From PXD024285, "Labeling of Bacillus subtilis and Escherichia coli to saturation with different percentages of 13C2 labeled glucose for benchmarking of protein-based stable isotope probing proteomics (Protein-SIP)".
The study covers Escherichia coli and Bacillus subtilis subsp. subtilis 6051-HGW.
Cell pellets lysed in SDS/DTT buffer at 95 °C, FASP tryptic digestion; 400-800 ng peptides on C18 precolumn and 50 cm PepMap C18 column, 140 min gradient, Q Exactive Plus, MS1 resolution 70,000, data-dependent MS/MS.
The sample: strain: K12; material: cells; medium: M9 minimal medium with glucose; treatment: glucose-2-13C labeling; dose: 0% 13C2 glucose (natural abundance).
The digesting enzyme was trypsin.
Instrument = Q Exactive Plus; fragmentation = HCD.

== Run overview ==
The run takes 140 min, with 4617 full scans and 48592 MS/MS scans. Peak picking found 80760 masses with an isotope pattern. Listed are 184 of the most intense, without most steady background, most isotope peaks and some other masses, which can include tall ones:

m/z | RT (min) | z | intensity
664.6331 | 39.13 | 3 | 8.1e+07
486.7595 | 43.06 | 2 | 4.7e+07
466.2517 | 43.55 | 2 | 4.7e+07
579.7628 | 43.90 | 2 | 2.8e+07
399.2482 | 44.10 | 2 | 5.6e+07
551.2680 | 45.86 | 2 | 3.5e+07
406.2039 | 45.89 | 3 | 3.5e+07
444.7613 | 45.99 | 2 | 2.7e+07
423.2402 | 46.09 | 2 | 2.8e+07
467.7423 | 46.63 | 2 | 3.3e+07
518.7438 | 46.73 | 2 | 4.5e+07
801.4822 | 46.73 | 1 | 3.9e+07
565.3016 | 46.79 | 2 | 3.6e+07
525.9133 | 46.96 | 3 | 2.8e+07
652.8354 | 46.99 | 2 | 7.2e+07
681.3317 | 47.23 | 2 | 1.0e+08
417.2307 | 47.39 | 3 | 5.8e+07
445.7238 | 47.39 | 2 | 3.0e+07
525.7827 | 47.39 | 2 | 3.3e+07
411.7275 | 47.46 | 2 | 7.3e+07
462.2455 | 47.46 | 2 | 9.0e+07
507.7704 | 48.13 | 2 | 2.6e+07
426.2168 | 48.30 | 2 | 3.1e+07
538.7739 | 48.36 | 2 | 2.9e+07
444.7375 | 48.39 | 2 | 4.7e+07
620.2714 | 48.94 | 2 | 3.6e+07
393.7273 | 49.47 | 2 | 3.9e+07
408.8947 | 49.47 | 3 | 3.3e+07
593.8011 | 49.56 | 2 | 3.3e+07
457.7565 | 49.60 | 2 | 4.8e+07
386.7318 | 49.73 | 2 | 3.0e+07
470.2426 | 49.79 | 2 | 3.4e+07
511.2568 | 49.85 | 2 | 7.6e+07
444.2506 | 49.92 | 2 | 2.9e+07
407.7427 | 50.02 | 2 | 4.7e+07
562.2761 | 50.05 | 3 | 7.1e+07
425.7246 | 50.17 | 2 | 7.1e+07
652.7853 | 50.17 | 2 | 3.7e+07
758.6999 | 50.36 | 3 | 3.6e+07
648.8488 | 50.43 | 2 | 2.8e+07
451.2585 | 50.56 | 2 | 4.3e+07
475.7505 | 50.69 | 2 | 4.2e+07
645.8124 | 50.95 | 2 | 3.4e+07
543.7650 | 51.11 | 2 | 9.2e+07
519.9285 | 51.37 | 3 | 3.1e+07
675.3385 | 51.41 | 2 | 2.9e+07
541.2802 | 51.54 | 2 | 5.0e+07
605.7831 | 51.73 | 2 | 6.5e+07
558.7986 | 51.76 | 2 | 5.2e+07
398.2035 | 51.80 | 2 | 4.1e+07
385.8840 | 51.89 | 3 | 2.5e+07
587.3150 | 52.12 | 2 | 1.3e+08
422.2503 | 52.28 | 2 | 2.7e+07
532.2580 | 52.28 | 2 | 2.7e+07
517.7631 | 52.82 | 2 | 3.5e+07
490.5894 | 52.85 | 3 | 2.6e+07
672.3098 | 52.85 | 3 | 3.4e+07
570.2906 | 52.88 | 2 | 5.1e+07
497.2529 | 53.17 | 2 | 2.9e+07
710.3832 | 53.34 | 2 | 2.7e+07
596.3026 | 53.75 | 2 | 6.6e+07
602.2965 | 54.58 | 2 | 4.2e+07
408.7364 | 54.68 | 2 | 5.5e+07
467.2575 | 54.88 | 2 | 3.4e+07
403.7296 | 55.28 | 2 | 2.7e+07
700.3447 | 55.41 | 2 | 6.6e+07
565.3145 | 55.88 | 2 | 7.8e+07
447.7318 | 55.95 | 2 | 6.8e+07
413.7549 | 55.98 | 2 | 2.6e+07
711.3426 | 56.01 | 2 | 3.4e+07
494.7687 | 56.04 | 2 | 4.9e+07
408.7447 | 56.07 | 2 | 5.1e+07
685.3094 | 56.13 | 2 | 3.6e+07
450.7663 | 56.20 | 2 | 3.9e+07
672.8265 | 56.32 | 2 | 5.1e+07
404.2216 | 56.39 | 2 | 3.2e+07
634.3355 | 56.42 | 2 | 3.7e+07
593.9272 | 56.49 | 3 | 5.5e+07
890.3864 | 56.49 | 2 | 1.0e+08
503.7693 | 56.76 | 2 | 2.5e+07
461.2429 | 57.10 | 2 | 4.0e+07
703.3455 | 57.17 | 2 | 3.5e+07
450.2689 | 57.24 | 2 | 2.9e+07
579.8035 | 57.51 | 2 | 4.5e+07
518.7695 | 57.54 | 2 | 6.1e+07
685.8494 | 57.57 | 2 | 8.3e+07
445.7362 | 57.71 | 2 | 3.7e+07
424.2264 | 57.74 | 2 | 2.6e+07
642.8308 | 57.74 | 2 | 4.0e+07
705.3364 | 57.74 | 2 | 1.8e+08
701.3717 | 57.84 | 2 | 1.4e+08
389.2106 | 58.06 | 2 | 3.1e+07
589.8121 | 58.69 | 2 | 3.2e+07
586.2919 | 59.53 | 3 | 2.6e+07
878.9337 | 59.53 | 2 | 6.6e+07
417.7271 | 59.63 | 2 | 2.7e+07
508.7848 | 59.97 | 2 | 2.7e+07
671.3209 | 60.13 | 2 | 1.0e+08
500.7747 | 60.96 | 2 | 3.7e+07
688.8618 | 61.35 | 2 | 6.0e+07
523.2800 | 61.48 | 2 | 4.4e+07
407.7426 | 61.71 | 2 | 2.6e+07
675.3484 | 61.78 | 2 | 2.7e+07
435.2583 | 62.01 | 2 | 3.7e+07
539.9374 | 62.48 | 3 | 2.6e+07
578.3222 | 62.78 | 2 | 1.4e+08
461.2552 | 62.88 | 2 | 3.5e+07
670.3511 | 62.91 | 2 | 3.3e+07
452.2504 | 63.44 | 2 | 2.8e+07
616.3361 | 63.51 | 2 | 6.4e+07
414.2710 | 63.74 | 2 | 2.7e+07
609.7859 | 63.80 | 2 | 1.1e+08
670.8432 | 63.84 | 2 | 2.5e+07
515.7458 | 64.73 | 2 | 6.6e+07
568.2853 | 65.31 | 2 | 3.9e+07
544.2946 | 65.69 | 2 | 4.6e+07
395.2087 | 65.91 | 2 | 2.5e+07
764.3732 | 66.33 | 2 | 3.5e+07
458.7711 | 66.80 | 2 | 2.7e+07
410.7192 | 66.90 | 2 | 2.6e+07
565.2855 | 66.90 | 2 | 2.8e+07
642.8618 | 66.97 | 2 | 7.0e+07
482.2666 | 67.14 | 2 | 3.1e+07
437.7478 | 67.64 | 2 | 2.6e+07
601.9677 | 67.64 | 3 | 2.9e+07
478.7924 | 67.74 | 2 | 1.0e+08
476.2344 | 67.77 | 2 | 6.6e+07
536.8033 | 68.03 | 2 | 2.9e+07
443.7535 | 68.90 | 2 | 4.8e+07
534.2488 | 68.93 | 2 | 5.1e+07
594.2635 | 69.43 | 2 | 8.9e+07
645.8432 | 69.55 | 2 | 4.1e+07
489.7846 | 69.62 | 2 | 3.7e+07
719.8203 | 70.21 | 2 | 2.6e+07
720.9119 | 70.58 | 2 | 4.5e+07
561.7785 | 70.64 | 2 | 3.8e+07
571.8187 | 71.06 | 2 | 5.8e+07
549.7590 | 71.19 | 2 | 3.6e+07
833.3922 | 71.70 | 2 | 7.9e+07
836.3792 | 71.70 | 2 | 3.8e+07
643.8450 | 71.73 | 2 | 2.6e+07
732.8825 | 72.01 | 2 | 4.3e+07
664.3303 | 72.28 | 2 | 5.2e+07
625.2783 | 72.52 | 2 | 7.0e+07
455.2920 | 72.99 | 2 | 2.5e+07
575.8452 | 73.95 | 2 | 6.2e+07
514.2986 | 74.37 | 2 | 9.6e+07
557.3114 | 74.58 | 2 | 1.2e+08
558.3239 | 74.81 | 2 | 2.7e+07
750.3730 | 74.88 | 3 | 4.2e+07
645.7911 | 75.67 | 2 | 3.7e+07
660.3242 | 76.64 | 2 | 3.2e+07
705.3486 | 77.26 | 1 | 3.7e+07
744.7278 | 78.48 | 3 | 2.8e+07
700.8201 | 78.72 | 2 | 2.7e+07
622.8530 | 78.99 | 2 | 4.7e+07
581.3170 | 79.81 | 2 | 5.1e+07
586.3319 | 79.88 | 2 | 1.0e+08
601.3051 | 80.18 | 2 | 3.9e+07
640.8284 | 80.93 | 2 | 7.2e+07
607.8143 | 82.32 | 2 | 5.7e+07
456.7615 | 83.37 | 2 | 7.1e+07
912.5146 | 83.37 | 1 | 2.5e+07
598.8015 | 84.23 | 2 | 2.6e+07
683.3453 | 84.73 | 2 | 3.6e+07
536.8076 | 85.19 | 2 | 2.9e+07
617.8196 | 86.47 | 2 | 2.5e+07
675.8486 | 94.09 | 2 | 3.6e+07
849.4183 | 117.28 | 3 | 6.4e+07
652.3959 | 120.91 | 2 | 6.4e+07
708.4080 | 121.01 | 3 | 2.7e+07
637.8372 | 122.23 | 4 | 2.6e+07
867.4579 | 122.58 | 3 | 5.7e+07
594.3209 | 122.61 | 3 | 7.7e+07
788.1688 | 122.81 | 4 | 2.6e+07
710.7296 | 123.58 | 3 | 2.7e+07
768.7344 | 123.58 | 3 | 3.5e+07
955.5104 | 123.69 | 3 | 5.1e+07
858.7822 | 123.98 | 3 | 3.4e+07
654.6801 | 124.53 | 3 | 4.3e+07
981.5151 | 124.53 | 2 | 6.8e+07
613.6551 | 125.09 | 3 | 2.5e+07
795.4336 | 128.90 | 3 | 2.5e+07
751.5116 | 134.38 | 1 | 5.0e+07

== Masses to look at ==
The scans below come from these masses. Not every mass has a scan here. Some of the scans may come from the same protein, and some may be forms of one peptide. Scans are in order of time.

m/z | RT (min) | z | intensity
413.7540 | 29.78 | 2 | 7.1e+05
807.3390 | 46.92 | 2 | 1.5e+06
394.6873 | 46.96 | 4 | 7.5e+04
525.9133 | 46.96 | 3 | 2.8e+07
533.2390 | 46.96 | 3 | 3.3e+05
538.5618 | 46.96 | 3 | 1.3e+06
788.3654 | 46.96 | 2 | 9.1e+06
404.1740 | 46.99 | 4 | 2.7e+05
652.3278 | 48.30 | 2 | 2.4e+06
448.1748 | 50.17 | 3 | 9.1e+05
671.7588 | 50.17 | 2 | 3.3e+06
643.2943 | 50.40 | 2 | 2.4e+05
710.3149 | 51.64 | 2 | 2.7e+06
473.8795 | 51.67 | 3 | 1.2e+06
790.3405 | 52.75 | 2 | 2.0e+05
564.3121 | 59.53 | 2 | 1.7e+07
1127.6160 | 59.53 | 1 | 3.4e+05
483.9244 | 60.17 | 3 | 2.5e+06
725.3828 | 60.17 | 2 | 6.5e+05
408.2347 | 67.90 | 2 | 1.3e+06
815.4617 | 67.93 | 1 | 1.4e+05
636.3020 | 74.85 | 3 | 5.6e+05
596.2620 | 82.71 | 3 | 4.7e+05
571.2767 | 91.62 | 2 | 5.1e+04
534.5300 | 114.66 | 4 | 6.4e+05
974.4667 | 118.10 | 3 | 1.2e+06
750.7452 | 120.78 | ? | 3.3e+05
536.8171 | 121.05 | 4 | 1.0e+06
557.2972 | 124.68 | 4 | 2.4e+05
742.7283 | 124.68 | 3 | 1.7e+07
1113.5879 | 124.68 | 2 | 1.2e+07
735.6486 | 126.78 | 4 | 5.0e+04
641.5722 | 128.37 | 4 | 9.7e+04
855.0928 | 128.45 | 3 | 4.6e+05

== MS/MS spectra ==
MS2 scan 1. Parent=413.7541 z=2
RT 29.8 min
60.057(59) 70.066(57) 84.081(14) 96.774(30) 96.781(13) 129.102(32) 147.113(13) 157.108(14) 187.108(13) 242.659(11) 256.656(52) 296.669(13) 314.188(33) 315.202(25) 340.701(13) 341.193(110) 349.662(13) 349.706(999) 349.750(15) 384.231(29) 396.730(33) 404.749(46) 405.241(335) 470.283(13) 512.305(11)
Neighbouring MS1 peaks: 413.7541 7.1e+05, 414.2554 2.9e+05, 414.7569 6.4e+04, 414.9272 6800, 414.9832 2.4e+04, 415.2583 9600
Top candidate: RAQRPAK, probability 70%
Assigned peaks: prec-17^2 (405.241); immonium P (70.066); b4^2 (256.656); prec-18^2 (404.749); y1-18 (129.102); y3 (315.202); immonium K-17 (84.081); b5-17^2 (296.669); b6^2 (340.701); y1 (147.113); b4 (512.305)

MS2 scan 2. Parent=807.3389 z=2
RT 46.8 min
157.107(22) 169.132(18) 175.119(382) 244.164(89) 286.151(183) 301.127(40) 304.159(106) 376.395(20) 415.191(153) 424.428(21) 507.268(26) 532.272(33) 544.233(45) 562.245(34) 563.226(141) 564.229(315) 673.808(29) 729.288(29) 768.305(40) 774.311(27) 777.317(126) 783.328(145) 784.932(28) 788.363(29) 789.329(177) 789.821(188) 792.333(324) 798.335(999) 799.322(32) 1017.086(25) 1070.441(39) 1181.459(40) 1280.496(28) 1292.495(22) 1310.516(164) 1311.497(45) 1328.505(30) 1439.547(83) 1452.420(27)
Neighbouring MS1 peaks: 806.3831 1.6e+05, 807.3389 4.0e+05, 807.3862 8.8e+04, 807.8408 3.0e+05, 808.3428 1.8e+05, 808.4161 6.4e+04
Top candidate: REEESAAAAEVEER with a calcium ion in place of two protons (+37.947 Da) (unlocalised), probability 90%
Assigned peaks: prec-18^2 (798.335); y1 (175.119); b2 (286.151); b12 (1310.516); b3 (415.191); y2 (304.159); b13 (1439.547); y12-17 (1311.497); b4 (544.233); b11 (1181.459); y10 (1070.441); y4 (532.272); y12 (1328.505); y13^2 (729.288); b12-18 (1292.495); y1-18 (157.107)

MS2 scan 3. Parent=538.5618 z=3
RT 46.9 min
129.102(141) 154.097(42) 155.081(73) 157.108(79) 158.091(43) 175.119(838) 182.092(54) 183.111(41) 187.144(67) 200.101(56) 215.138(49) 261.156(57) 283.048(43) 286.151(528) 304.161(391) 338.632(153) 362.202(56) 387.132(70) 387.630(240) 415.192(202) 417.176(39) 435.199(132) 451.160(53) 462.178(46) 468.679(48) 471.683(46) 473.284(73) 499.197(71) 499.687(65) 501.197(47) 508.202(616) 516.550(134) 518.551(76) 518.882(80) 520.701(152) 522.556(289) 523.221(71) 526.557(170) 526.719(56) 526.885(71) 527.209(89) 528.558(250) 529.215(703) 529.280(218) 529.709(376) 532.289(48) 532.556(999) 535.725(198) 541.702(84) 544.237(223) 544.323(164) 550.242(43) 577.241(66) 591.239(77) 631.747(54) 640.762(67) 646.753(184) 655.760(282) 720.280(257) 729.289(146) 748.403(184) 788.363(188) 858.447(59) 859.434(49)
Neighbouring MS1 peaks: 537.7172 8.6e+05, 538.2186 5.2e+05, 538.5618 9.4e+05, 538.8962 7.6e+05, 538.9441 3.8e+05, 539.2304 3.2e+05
The same neutral mass as scan 2, at another charge and at about the same time. Shared peaks include that scan's b2, b3, b4, y1, y2 and y13^2.
Top candidate: REEESAAAAEVEER with a calcium ion in place of two protons (+37.947 Da); the site is not settled, probability 90%
Assigned peaks: prec-18^3 (532.556); y1 (175.119); b2 (286.151); y2 (304.161); b12^2 (655.760); b13^2 (720.280); b4 (544.237); b3 (415.192); y10^2 (535.725); b12-18^2 (646.753); y13^2 (729.289); b4-17 (527.209); b10^2 (541.702); y1-18 (157.108); b11^2 (591.239); y10-18^2 (526.719); y1-17 (158.091)

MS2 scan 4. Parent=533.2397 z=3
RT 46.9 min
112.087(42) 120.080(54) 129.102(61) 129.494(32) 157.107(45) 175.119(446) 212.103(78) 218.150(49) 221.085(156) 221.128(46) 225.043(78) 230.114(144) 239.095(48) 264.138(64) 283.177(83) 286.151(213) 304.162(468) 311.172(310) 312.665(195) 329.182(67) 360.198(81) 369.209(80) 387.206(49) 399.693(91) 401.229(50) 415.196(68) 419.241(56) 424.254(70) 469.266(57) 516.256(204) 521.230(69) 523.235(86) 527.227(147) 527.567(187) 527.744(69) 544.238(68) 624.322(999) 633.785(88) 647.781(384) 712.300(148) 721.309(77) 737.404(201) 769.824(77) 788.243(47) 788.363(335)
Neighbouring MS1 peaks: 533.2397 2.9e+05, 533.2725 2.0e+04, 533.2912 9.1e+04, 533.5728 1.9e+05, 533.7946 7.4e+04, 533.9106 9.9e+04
Top candidate: unidentified

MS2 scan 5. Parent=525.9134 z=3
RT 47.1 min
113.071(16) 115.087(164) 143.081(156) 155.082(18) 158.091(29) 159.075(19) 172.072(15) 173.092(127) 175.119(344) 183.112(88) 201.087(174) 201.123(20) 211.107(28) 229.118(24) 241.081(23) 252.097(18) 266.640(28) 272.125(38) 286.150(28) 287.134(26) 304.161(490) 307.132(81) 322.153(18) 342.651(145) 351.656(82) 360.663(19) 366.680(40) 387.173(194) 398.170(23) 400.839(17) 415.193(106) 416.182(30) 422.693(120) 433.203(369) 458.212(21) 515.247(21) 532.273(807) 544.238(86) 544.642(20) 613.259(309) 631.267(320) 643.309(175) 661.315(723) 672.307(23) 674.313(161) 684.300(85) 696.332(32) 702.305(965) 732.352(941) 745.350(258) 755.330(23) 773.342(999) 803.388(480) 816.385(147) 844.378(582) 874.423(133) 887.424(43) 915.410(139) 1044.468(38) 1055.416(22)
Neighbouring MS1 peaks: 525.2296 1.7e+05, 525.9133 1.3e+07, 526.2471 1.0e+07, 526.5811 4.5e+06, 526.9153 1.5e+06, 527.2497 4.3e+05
Compared with scan 2, this peptide measures about 37.94 Da lighter. Shared peaks include scan 2's b2, b3, b4, y1, y2 and y4.
Top candidate: REEESAAAAEVEER, probability 99%
Assigned peaks: b7 (773.342); b6 (702.305); y6 (732.352); y4 (532.273); y5 (661.315); b8 (844.378); y2 (304.161); y7 (803.388); y3 (433.203); y1 (175.119); b5 (631.267); b5-18 (613.259); a7 (745.350); b7^2 (387.173); y5-18 (643.309); internal AE (201.087); internal AA-28 (115.087); a6 (674.313); internal AA (143.081); a8 (816.385); b6-18^2 (342.651); b9 (915.410); y8 (874.423); internal AE-28 (173.092); b8^2 (422.693); b3 (415.193); b4 (544.238); b6-18 (684.300); b6^2 (351.656); b5-18^2 (307.132); a9 (887.424); y6^2 (366.680); b10 (1044.468); internal AAE (272.125); y1-17 (158.091); y4^2 (266.640); internal EV-18 (211.107); b2 (286.150); y2-17 (287.134); internal EV (229.118); b3-17 (398.170); b7-18 (755.330); y4-17 (515.247); b9^2 (458.212); internal EV-28 (201.123); internal SA (159.075); y5-18^2 (322.153)

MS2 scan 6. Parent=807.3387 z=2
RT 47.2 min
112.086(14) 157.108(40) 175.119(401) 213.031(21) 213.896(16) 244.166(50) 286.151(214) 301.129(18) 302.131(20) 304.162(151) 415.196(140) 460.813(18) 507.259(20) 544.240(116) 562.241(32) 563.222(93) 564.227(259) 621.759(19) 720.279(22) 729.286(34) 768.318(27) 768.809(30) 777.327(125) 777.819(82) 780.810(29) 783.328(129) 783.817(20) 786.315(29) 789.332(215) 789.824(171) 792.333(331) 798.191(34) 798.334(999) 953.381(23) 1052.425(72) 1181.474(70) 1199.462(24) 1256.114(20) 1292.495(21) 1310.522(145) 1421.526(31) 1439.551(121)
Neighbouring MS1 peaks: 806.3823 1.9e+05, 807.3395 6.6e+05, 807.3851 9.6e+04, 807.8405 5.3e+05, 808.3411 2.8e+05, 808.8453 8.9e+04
Same precursor as scan 2 and at about the same time. Shared peaks include that scan's b3, b4, b11, b12, b13, y1, y2 and y13^2.
Top candidate: REEESAAAAEVEER + a calcium ion in place of two protons (+37.947 Da) (site open), probability 90%
Assigned peaks: prec-18^2 (798.334); y1 (175.119); b2 (286.151); y2 (304.162); b12 (1310.522); b3 (415.196); b13 (1439.551); b4 (544.240); y10-18 (1052.425); b11 (1181.474); y1-18 (157.108); y13^2 (729.286); b13-18 (1421.526); y11 (1199.462); b13^2 (720.279); b12-18 (1292.495); immonium R-17 (112.086)

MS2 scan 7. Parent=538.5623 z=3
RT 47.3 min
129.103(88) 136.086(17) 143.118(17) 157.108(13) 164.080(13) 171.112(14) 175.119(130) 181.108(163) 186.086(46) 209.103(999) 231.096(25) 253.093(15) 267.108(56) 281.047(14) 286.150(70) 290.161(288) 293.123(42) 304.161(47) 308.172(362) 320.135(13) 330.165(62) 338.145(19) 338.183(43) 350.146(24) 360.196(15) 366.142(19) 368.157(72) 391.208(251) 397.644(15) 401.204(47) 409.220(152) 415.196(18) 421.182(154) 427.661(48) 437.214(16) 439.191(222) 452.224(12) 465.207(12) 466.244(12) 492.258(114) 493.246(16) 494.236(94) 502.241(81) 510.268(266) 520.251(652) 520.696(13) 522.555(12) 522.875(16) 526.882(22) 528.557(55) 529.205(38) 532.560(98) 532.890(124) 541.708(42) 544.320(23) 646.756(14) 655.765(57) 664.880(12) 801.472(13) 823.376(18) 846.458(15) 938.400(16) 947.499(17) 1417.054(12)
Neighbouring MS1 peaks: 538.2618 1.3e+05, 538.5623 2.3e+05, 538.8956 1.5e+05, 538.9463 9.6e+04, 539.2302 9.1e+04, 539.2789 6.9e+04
Top candidate: no reliable match

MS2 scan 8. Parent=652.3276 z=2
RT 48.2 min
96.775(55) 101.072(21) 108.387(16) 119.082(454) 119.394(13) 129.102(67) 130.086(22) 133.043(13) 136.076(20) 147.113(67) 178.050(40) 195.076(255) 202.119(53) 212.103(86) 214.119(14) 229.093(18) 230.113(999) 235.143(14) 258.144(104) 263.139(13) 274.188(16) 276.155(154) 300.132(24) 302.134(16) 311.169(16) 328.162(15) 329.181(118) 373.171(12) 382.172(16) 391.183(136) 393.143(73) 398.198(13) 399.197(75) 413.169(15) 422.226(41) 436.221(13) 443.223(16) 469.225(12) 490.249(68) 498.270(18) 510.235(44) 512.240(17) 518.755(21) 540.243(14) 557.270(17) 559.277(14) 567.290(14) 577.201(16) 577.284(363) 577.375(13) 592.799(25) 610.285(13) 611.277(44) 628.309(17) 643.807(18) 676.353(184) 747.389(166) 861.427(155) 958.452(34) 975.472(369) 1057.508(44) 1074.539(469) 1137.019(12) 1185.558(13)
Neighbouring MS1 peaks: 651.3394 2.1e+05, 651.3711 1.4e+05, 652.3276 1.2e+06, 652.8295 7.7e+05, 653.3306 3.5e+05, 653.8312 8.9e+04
Top candidate: TQVNNAVSVDEK, probability 99%
Assigned peaks: b2 (230.113); y10 (1074.539); y9 (975.472); y5 (577.284); y6 (676.353); y7 (747.389); y8 (861.427); y2 (276.155); y3 (391.183); b3 (329.181); y2-18 (258.144); b2-18 (212.103); internal VNNA (399.197); y4 (490.249); y1-18 (129.102); y1 (147.113); a2 (202.119); b6-17 (611.277); y10-17 (1057.508); y9-17 (958.452); y11-18^2 (592.799); internal NNA (300.132); y1-17 (130.086); immonium Q (101.072); internal NN (229.093); prec-17^2 (643.807); b5 (557.270); b6 (628.309); internal SVD (302.134); b3-18 (311.169); b4 (443.223); internal VNN (328.162); y5-18 (559.277); internal VN (214.119); b5-17 (540.243); b6-18 (610.285); y11-17 (1185.558); y3-18 (373.171)

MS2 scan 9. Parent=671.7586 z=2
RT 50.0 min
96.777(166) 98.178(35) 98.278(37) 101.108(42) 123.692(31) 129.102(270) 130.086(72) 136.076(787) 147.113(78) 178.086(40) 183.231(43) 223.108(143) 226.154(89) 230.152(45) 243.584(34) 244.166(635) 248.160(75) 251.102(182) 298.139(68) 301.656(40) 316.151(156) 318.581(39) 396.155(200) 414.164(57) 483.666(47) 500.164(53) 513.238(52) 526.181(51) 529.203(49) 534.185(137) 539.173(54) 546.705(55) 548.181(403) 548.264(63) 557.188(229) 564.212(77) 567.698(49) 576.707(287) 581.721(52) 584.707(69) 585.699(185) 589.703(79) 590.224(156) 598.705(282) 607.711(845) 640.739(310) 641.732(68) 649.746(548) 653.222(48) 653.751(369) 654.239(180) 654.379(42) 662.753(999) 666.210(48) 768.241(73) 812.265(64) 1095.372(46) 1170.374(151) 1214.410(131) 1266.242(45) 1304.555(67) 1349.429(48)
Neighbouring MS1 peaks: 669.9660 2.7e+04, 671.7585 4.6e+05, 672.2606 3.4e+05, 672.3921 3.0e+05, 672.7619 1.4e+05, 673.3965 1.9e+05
Top candidate: YSYVDENGETK plus a calcium ion in place of two protons (+37.947 Da), site not determined, probability 90%
Assigned peaks: prec-18^2 (662.753); immonium Y (136.076); y1-18 (129.102); b3-18 (396.155); b2 (251.102); y10^2 (590.224); a2 (223.108); y1 (147.113); y2 (248.160); y1-17 (130.086); y7-18 (812.265); y5 (548.264); b3 (414.164); y9^2 (546.705); y10-17^2 (581.721); b4 (513.238); b5 (666.210); b9 (1095.372); y2-18 (230.152); immonium K (101.108)

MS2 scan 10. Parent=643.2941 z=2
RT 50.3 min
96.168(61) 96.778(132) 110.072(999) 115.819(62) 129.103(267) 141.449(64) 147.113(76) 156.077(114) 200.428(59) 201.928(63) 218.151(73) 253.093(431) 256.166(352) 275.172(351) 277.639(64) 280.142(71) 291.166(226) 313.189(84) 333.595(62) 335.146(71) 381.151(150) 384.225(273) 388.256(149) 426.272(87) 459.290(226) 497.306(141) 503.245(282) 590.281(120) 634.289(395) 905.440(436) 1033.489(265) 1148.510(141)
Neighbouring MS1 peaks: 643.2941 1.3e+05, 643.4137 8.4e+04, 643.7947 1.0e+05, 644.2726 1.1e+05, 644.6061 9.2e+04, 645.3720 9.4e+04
Top candidate: unassigned

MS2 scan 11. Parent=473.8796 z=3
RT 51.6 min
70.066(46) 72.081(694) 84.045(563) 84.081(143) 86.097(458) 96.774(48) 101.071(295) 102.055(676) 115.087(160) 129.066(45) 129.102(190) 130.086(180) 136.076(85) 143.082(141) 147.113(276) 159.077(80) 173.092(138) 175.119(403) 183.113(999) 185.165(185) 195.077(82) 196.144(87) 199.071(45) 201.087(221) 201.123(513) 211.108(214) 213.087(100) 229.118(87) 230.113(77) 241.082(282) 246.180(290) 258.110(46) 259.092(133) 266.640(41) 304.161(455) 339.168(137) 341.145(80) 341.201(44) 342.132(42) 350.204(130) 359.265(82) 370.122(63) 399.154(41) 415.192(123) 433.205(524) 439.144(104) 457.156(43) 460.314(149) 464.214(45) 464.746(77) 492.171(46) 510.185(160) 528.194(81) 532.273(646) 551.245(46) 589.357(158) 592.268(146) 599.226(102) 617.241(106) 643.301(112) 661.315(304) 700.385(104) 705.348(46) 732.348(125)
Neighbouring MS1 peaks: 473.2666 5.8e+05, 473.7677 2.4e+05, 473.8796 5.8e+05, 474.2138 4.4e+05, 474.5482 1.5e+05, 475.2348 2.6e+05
Compared with scan 5, this peptide measures about 156.10 Da lighter. Shared peaks include that scan's y1, y2, y3, y4, y4^2, y5 and y6. Moved by the same mass: scan 5's b3 to 259.092 (b2 here), b7 to 617.241 (b6 here).
Top candidate: EEESAAAAEVEER, probability 99%
Assigned peaks: immonium V (72.081); a1 (102.055); y4 (532.273); immonium E-18 (84.045); y3 (433.205); y2 (304.161); y1 (175.119); y5 (661.315); b2-18 (241.082); b2 (259.092); y6 (732.348); y3-18 (415.192); y5-18 (643.301); b6 (617.241); b6-18 (599.226); b5-18 (528.194); internal SAA (230.113); b3-18 (370.122); b4-18 (457.156); y4^2 (266.640)

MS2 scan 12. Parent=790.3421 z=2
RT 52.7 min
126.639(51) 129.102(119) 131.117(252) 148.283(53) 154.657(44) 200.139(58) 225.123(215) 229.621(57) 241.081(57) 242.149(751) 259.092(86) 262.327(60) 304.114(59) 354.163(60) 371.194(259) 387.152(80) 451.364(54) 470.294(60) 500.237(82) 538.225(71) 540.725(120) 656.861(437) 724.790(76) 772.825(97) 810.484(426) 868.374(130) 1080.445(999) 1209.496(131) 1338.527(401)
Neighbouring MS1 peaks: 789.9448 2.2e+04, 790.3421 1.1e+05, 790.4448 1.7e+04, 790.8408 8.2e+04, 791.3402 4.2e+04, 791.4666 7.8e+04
Top candidate: IQEEPDGC[+57.0215]LSGSC[+57.0215]K, probability 90%
Assigned peaks: y10 (1080.445); b2 (242.149); y12 (1338.527); b3 (371.194); b2-17 (225.123); y11 (1209.496); y8 (868.374); y10^2 (540.725); y1-18 (129.102); internal EE (259.092); b4 (500.237); internal QEE (387.152); y13-18^2 (724.790); y5 (538.225); b3-17 (354.163); internal EE-18 (241.081)

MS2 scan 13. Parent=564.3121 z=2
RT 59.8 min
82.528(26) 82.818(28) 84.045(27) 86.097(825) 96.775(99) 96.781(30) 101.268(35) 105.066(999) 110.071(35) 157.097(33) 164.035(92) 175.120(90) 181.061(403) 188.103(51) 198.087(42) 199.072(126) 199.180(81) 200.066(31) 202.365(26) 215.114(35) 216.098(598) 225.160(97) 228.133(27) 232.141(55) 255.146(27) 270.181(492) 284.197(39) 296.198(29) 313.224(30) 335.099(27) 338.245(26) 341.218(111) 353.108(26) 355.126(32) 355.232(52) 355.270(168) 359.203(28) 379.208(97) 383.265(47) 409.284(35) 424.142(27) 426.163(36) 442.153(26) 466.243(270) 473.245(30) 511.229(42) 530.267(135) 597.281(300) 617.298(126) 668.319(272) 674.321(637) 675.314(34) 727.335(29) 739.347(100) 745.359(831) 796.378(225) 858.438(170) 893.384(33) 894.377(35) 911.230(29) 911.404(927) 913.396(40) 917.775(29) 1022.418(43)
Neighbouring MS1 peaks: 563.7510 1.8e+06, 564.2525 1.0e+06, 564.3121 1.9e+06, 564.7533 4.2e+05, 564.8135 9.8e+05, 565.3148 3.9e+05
Top candidate: VGLIAGSGGGSPR, probability 99%
Assigned peaks: y9 (745.359); immonium L/I (86.097); y8 (674.321); internal AGS (216.098); b3 (270.181); y10 (858.438); a4 (355.270); y6 (530.267); y7 (617.298); y1 (175.120); internal GLIA (355.232); b4 (383.265); internal AGS-18 (198.087); internal GLI (284.197); b2 (157.097); y5 (473.245); y3 (359.203); y2-17 (255.146)

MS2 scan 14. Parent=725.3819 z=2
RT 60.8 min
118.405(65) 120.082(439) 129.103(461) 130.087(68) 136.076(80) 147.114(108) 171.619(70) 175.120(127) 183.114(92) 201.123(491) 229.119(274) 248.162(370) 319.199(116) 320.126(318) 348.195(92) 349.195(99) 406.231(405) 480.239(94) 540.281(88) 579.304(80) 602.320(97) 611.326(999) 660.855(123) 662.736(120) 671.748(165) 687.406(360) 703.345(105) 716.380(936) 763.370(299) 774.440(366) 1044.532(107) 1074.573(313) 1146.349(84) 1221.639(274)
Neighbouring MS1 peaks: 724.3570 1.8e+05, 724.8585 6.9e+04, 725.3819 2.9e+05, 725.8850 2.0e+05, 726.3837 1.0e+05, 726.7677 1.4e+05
Top candidate: EVFGDKSPAISATK, probability 99%
Assigned peaks: y12^2 (611.326); prec-18^2 (716.380); a2 (201.123); y1-18 (129.103); immonium F (120.082); y4 (406.231); y2 (248.162); y8 (774.440); y7 (687.406); internal FGD (320.126); y11 (1074.573); b7 (763.370); y12 (1221.639); b2 (229.119); y13^2 (660.855); y3 (319.199); y1 (147.114); b10 (1044.532); y12-18^2 (602.320); a3 (348.195); y1-17 (130.087)

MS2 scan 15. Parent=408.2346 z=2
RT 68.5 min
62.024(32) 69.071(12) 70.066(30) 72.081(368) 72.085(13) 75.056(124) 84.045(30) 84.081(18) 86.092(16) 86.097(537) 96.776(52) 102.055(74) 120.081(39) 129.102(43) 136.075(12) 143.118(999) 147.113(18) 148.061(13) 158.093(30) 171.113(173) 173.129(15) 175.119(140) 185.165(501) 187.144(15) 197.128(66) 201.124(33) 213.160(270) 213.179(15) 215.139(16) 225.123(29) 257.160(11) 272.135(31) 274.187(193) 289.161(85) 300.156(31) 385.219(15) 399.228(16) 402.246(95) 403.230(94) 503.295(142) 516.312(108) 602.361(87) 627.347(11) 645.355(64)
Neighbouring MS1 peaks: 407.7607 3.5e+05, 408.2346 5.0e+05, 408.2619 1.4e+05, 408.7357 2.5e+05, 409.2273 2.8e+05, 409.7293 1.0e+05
Top candidate: GIELEVR, probability 99%
Assigned peaks: a2 (143.118); immonium L/I (86.097); immonium V (72.081); y2 (274.187); b2 (171.113); y1 (175.119); y4 (516.312); y3 (403.230); immonium E (102.055); y5 (645.355); b3 (300.156); y1-17 (158.093); immonium E-18 (84.045); prec-18^2 (399.228); y3-18 (385.219); y2-17 (257.160); y5-18 (627.347)
Likely co-fragmented peptide: VLVTLGGR, 2+, precursor 407.76. Ions: b2 (213.160); y3 (289.161); y4 (402.246); y5 (503.295); y6 (602.361)

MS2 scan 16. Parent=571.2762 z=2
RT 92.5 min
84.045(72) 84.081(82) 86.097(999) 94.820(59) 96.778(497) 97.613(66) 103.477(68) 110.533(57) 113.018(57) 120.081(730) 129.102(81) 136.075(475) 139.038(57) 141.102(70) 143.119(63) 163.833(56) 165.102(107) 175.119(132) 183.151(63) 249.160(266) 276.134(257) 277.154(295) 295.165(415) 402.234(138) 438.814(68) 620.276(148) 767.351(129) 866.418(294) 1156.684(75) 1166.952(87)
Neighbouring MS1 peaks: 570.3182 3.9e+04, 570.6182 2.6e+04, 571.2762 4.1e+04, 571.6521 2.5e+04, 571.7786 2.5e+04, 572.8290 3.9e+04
Top candidate: FQVFGADAMR, probability 90%
Assigned peaks: immonium F (120.081); y8 (866.418); b2 (276.134); y6 (620.276); y1 (175.119); y7 (767.351); immonium Q-17 (84.045)

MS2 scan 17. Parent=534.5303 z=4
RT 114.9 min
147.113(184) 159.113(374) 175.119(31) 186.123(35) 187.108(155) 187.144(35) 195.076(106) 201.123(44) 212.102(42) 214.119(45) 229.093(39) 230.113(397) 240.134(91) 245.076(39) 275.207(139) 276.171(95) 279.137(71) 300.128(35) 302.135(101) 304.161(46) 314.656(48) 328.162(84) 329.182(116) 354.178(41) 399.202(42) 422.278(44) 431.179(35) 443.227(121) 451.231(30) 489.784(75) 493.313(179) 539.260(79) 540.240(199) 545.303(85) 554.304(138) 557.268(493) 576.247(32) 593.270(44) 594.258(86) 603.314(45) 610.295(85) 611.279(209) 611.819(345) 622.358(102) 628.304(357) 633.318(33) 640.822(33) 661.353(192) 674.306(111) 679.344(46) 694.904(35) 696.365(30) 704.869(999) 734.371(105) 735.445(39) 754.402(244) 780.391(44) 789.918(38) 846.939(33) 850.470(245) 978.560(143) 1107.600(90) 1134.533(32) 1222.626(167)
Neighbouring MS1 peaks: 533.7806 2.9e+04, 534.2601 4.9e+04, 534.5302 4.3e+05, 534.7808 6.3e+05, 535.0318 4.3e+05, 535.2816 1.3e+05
Compared with scan 8, the neutral mass is about 831.45 Da heavier. Recurring here: scan 8's b2, b3, b4, b5, b6 and y1. Moved by the same mass: scan 8's y2 to 1107.600 (y9 here), y3 to 1222.626 (y10 here).
Top candidate: TQVNNAVSVDEKDIEAFKK, probability 99%
Assigned peaks: y12^2 (704.869); b5 (557.268); b2 (230.113); internal VS-28 (159.113); b6 (628.304); y10^2 (611.819); y7 (850.470); y13^2 (754.402); b6-17 (611.279); b5-17 (540.240); y11^2 (661.353); y1 (147.113); y4 (493.313); y10 (1222.626); internal VS (187.108); y8 (978.560); y2 (275.207); y9^2 (554.304); b4 (443.227); b3 (329.182); y5 (622.358); internal SVD (302.135); internal FK (276.171); y9 (1107.600); y9-18^2 (545.303); b6-18 (610.295); internal VNN (328.162); b5-18 (539.260); y8^2 (489.784); internal VN (214.119); y10-17^2 (603.314); y3 (422.278); b2-18 (212.102); internal DE (245.076); internal NN (229.093); y6 (735.445); y14^2 (789.918); internal SVDE (431.179); internal VN-28 (186.123); internal NNA (300.128); y15^2 (846.939); y12-17^2 (696.365)

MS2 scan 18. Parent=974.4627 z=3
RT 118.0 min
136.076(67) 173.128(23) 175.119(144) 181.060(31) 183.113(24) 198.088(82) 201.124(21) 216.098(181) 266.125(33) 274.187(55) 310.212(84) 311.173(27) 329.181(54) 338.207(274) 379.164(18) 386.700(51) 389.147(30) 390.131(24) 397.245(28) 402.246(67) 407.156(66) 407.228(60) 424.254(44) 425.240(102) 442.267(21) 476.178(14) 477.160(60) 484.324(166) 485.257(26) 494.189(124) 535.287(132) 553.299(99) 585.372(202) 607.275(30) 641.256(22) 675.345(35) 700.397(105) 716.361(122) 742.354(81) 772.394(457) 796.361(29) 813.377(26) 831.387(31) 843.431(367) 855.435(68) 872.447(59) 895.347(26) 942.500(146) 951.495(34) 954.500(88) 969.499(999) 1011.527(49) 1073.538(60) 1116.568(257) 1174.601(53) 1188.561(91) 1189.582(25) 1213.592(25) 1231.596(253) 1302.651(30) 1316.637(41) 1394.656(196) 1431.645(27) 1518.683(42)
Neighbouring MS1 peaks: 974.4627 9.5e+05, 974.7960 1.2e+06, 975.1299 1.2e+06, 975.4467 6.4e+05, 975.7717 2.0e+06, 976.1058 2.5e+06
Top candidate: GAHIYAEIVGYGATSDGADMVAPSGEGAVR, probability 99%
Assigned peaks: y8 (772.394); y9 (843.431); b12 (1231.596); y10 (942.500); y1 (175.119); y12 (1188.561); b9 (954.500); b7 (742.354); b8 (855.435); y4 (402.246); immonium Y (136.076); y11 (1073.538); y2 (274.187); b11 (1174.601); y8^2 (386.700); b10 (1011.527); y16 (1518.683); y14 (1316.637); y7 (675.345); b3 (266.125); b13 (1302.651); y15 (1431.645); b12-18 (1213.592)

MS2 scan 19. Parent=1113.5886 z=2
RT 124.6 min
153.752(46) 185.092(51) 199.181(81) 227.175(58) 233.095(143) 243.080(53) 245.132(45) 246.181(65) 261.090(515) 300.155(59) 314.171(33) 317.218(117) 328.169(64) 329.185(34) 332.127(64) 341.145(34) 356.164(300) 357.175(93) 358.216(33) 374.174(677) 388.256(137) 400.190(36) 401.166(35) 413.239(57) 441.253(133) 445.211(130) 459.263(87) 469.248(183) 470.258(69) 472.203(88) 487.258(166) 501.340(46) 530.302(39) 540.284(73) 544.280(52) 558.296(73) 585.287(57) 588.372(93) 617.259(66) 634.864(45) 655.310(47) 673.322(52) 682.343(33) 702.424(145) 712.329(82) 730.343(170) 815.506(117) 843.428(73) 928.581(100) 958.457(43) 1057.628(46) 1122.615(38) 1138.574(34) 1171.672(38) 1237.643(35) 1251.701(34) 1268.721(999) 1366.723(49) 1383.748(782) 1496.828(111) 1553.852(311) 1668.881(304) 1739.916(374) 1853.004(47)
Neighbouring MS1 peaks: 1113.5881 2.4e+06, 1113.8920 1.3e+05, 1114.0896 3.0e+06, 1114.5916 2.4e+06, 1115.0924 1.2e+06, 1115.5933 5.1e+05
Top candidate: EMLIADGIDPNELLNSLAAVK, probability 99%
Assigned peaks: y12 (1268.721); y13 (1383.748); b3 (374.174); b2 (261.090); y17 (1739.916); y15 (1553.852); y16 (1668.881); b3-18 (356.164); b4-18 (469.248); b7 (730.343); b4 (487.258); a2 (233.095); y4 (388.256); y8 (815.506); y3 (317.218); y14 (1496.828); y9 (928.581); internal NEL (357.175); y6 (588.372); a4 (459.263); b7-18 (712.329); internal LI-28 (199.181); b5-18 (540.284); b5 (558.296); b8 (843.428); internal NELL (470.258); y2 (246.181); internal IAD (300.155); internal LI (227.175); internal LIAD (413.239); b2-18 (243.080); b6 (673.322); y13-17 (1366.723); y18 (1853.004); b6-18 (655.310); y5 (501.340); y10 (1057.628); internal ML (245.132); y12^2 (634.864); b9 (958.457); a5 (530.302); y11 (1171.672); internal DGID (401.166); internal PNE (341.145); y12-17 (1251.701); internal MLI (358.216)

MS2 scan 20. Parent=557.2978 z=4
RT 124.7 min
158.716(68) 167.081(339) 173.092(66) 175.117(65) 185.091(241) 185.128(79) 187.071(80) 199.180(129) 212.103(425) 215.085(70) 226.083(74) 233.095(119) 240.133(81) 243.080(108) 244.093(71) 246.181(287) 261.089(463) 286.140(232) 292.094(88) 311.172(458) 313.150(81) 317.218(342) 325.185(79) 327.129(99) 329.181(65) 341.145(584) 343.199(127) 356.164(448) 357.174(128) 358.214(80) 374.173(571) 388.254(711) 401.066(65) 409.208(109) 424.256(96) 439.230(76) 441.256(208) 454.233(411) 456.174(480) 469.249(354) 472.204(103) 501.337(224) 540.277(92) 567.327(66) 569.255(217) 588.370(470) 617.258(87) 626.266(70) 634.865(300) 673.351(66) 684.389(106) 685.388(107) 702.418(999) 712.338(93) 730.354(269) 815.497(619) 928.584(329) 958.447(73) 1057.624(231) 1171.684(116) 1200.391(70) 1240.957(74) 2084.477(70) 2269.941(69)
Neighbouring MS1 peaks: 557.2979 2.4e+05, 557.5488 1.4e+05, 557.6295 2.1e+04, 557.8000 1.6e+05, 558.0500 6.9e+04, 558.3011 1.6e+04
The same neutral mass as scan 19, at another charge and at about the same time. The peaks in common include scan 19's y3, y4, y5, y6, y8, y9, y10 and y12^2.
Top candidate: EMLIADGIDPNELLNSLAAVK, probability 99%
Assigned peaks: y7 (702.418); y4 (388.254); y8 (815.497); internal PNE (341.145); b3 (374.173); internal DPNE (456.174); y6 (588.370); b2 (261.089); b3-18 (356.164); internal PN (212.103); b4-18 (469.249); y3 (317.218); y9 (928.584); y12^2 (634.865); y2 (246.181); internal DGI (286.140); y10 (1057.624); y5 (501.337); internal NEL (357.174); y7-17^2 (343.199); a2 (233.095); b2-18 (243.080); y7-17 (685.388); internal DPN (327.129); b7-18 (712.338); b5-18 (540.277); internal MLI (358.214); internal AD (187.071); internal IA (185.128); internal NE-18 (226.083); b9 (958.447); internal NE (244.093)

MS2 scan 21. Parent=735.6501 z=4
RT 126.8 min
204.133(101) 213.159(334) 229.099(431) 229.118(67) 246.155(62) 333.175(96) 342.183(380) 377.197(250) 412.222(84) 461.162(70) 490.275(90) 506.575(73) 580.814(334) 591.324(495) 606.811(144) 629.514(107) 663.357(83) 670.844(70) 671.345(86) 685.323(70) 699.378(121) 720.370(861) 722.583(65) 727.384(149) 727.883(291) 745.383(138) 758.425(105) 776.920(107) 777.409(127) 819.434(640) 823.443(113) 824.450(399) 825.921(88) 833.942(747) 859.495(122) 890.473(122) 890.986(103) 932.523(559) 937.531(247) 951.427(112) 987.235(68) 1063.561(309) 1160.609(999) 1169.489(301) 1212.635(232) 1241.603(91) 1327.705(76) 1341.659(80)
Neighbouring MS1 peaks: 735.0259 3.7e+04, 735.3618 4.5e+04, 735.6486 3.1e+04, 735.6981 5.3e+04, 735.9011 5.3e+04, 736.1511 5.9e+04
Top candidate: IVVDKEHYEVIAGVNIPMLVETLMAR, probability 99%
Assigned peaks: y10 (1160.609); y6 (720.370); b15^2 (833.942); y7 (819.434); y8 (932.523); y5 (591.324); internal PM (229.099); internal IPM (342.183); y10^2 (580.814); b2 (213.159); y9 (1063.561); y3 (377.197); b10 (1212.635); b13^2 (727.384); b10^2 (606.811); b16^2 (890.473); b14^2 (776.920); y4 (490.275); internal PMLVET (671.345); b11^2 (663.357); internal EV (229.118); y2 (246.155)

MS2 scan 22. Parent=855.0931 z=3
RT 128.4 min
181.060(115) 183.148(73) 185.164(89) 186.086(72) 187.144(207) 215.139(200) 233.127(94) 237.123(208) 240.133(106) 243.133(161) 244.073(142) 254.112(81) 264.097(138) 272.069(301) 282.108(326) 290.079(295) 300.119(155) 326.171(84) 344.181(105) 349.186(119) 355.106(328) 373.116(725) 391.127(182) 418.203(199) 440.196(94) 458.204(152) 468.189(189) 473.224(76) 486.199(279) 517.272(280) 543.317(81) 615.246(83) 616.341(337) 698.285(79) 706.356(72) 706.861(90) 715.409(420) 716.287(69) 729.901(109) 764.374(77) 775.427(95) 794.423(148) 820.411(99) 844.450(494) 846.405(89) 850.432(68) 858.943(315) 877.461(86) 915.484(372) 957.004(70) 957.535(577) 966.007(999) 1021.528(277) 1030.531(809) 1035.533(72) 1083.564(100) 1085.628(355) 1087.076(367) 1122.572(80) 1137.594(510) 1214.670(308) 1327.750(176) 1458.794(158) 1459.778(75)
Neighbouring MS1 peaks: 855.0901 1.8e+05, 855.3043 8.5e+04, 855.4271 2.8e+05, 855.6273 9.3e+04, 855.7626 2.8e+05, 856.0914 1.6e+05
Top candidate: EC[+57.0215]TLETLEEMLEKLEVVVNER, probability 99%
Assigned peaks: y16^2 (966.007); y17^2 (1030.531); b3-18 (373.116); y8 (957.535); y19^2 (1137.594); y7 (844.450); y6 (715.409); y15^2 (915.484); y18^2 (1087.076); y9 (1085.628); y5 (616.341); y14^2 (858.943); y10 (1214.670); b2-18 (272.069); b2 (290.079); y4 (517.272); b4-18 (486.199); y17-18^2 (1021.528); internal TL-28 (187.144); internal TL (215.139); y3 (418.203); b3 (391.127); y11 (1327.750); internal LE (243.133); y12 (1458.794); y13^2 (794.423); y12^2 (729.901); internal TLE (344.181); internal TLE-18 (326.171); b5-18 (615.246); y9^2 (543.317); internal ETLE (473.224); y16-18^2 (957.004); b6-18 (716.287); y14-17^2 (850.432)

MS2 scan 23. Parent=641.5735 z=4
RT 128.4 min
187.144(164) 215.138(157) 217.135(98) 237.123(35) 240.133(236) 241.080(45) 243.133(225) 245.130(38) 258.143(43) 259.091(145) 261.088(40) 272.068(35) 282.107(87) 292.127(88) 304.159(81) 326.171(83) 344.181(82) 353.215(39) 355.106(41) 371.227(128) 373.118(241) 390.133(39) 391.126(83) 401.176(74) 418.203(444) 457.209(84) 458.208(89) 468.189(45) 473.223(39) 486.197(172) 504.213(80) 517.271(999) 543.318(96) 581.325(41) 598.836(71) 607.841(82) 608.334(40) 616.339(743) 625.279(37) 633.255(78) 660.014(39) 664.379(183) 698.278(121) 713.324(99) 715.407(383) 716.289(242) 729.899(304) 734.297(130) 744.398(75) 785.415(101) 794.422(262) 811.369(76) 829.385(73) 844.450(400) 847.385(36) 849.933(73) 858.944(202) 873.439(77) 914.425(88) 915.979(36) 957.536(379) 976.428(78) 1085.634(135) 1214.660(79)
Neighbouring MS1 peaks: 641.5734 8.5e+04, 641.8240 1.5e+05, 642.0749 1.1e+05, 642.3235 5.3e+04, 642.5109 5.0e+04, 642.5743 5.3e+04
The same neutral mass as scan 22, at another charge and at about the same time. The peaks in common include scan 22's y7, y8, y9, y9^2, y10, y12^2, y13^2 and y14^2.
Top candidate: EC[+57.0215]TLETLEEMLEKLEVVVNER, probability 99%
Assigned peaks: y4 (517.271); y5 (616.339); y3 (418.203); y7 (844.450); y6 (715.407); y8 (957.536); y12^2 (729.899); y13^2 (794.422); b6-18 (716.289); b3-18 (373.118); internal EK-18 (240.133); internal LE (243.133); y14^2 (858.944); y11^2 (664.379); b4-18 (486.197); internal TL-28 (187.144); internal TL (215.138); internal EE (259.091); y9 (1085.634); b6 (734.297); internal LEK (371.227); y13-18^2 (785.415); internal ML-28 (217.135); y9^2 (543.318); internal TLE-18 (326.171); b3 (391.126); y10^2 (607.841); internal TLE (344.181); y2 (304.159); b4 (504.213); y10 (1214.660); b8 (976.428); b5 (633.255); y3-17 (401.176); b7-18 (829.385); y14-18^2 (849.933); y10-18^2 (598.836); internal EE-18 (241.080); internal EK (258.143); internal EM (261.088); internal ETLE (473.223); internal LEK-18 (353.215); internal EEM (390.133); internal ML (245.130); b7 (847.385); b2-18 (272.068)

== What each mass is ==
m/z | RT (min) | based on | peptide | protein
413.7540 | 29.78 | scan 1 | RAQRPAK (uncertain) | hns, if the peptide is right
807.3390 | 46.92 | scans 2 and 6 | REEESAAAAEVEER with a calcium ion in place of two protons (+37.947 Da) (unlocalised) | hns
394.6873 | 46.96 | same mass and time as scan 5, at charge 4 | REEESAAAAEVEER | hns
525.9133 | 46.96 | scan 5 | REEESAAAAEVEER | hns
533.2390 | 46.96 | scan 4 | unassigned | -
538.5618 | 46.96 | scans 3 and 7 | REEESAAAAEVEER plus a calcium ion in place of two protons (+37.947 Da), site not determined | hns
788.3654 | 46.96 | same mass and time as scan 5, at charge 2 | REEESAAAAEVEER | hns
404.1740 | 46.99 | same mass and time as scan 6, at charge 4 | REEESAAAAEVEER and a calcium ion in place of two protons (+37.947 Da), position not fixed by the fragments | hns
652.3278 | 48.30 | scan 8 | TQVNNAVSVDEK | manX
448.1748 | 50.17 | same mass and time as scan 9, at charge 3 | YSYVDENGETK and a calcium ion in place of two protons (+37.947 Da), position not fixed by the fragments | hns
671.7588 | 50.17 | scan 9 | YSYVDENGETK plus a calcium ion in place of two protons (+37.947 Da), site not determined | hns
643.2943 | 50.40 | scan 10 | unassigned | -
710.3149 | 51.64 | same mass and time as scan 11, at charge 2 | EEESAAAAEVEER | hns
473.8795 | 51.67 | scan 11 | EEESAAAAEVEER | hns
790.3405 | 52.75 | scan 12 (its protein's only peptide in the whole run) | IQEEPDGC[+57.0215]LSGSC[+57.0215]K | feoC (rests on one peptide)
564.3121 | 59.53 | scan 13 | VGLIAGSGGGSPR | fabB
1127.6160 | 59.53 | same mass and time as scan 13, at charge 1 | VGLIAGSGGGSPR | fabB
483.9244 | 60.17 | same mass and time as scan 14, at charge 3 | EVFGDKSPAISATK | fabB
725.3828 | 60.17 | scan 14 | EVFGDKSPAISATK | fabB
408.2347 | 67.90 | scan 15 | GIELEVR | manX
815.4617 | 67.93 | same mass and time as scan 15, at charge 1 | GIELEVR | manX
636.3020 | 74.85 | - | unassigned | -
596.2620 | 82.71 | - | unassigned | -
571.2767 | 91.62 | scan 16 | FQVFGADAMR | fabB
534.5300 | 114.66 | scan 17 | TQVNNAVSVDEKDIEAFKK | manX
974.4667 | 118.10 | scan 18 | GAHIYAEIVGYGATSDGADMVAPSGEGAVR | fabB
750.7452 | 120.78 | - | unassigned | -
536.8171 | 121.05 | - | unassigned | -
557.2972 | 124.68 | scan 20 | EMLIADGIDPNELLNSLAAVK | hns
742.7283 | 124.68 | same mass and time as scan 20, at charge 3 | EMLIADGIDPNELLNSLAAVK | hns
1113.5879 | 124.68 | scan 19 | EMLIADGIDPNELLNSLAAVK | hns
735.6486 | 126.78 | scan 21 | IVVDKEHYEVIAGVNIPMLVETLMAR | manX
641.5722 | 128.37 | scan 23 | EC[+57.0215]TLETLEEMLEKLEVVVNER | hns
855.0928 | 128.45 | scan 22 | EC[+57.0215]TLETLEEMLEKLEVVVNER | hns

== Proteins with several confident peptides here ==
- Scans 2, 3, 5, 6, 9, 11, 19, 20, 22 and 23: 5 peptides of DNA-binding protein H-NS (hns, P0ACG0). These scans cover residues 20-54, 63-83 and 97-107 of its 137 residues. Scan 1 may belong here too.
- Scans 8, 15, 17 and 21: 4 peptides of PTS system mannose-specific EIIAB component (manX, P69799). These scans cover residues 80-105, 275-293 and 298-304 of its 323 residues.
- Scans 13, 14, 16 and 18: 4 peptides of 3-oxoacyl-[acyl-carrier-protein] synthase 1 (fabB, P0A953). These scans cover residues 99-121, 250-279 and 315-328 of its 406 residues.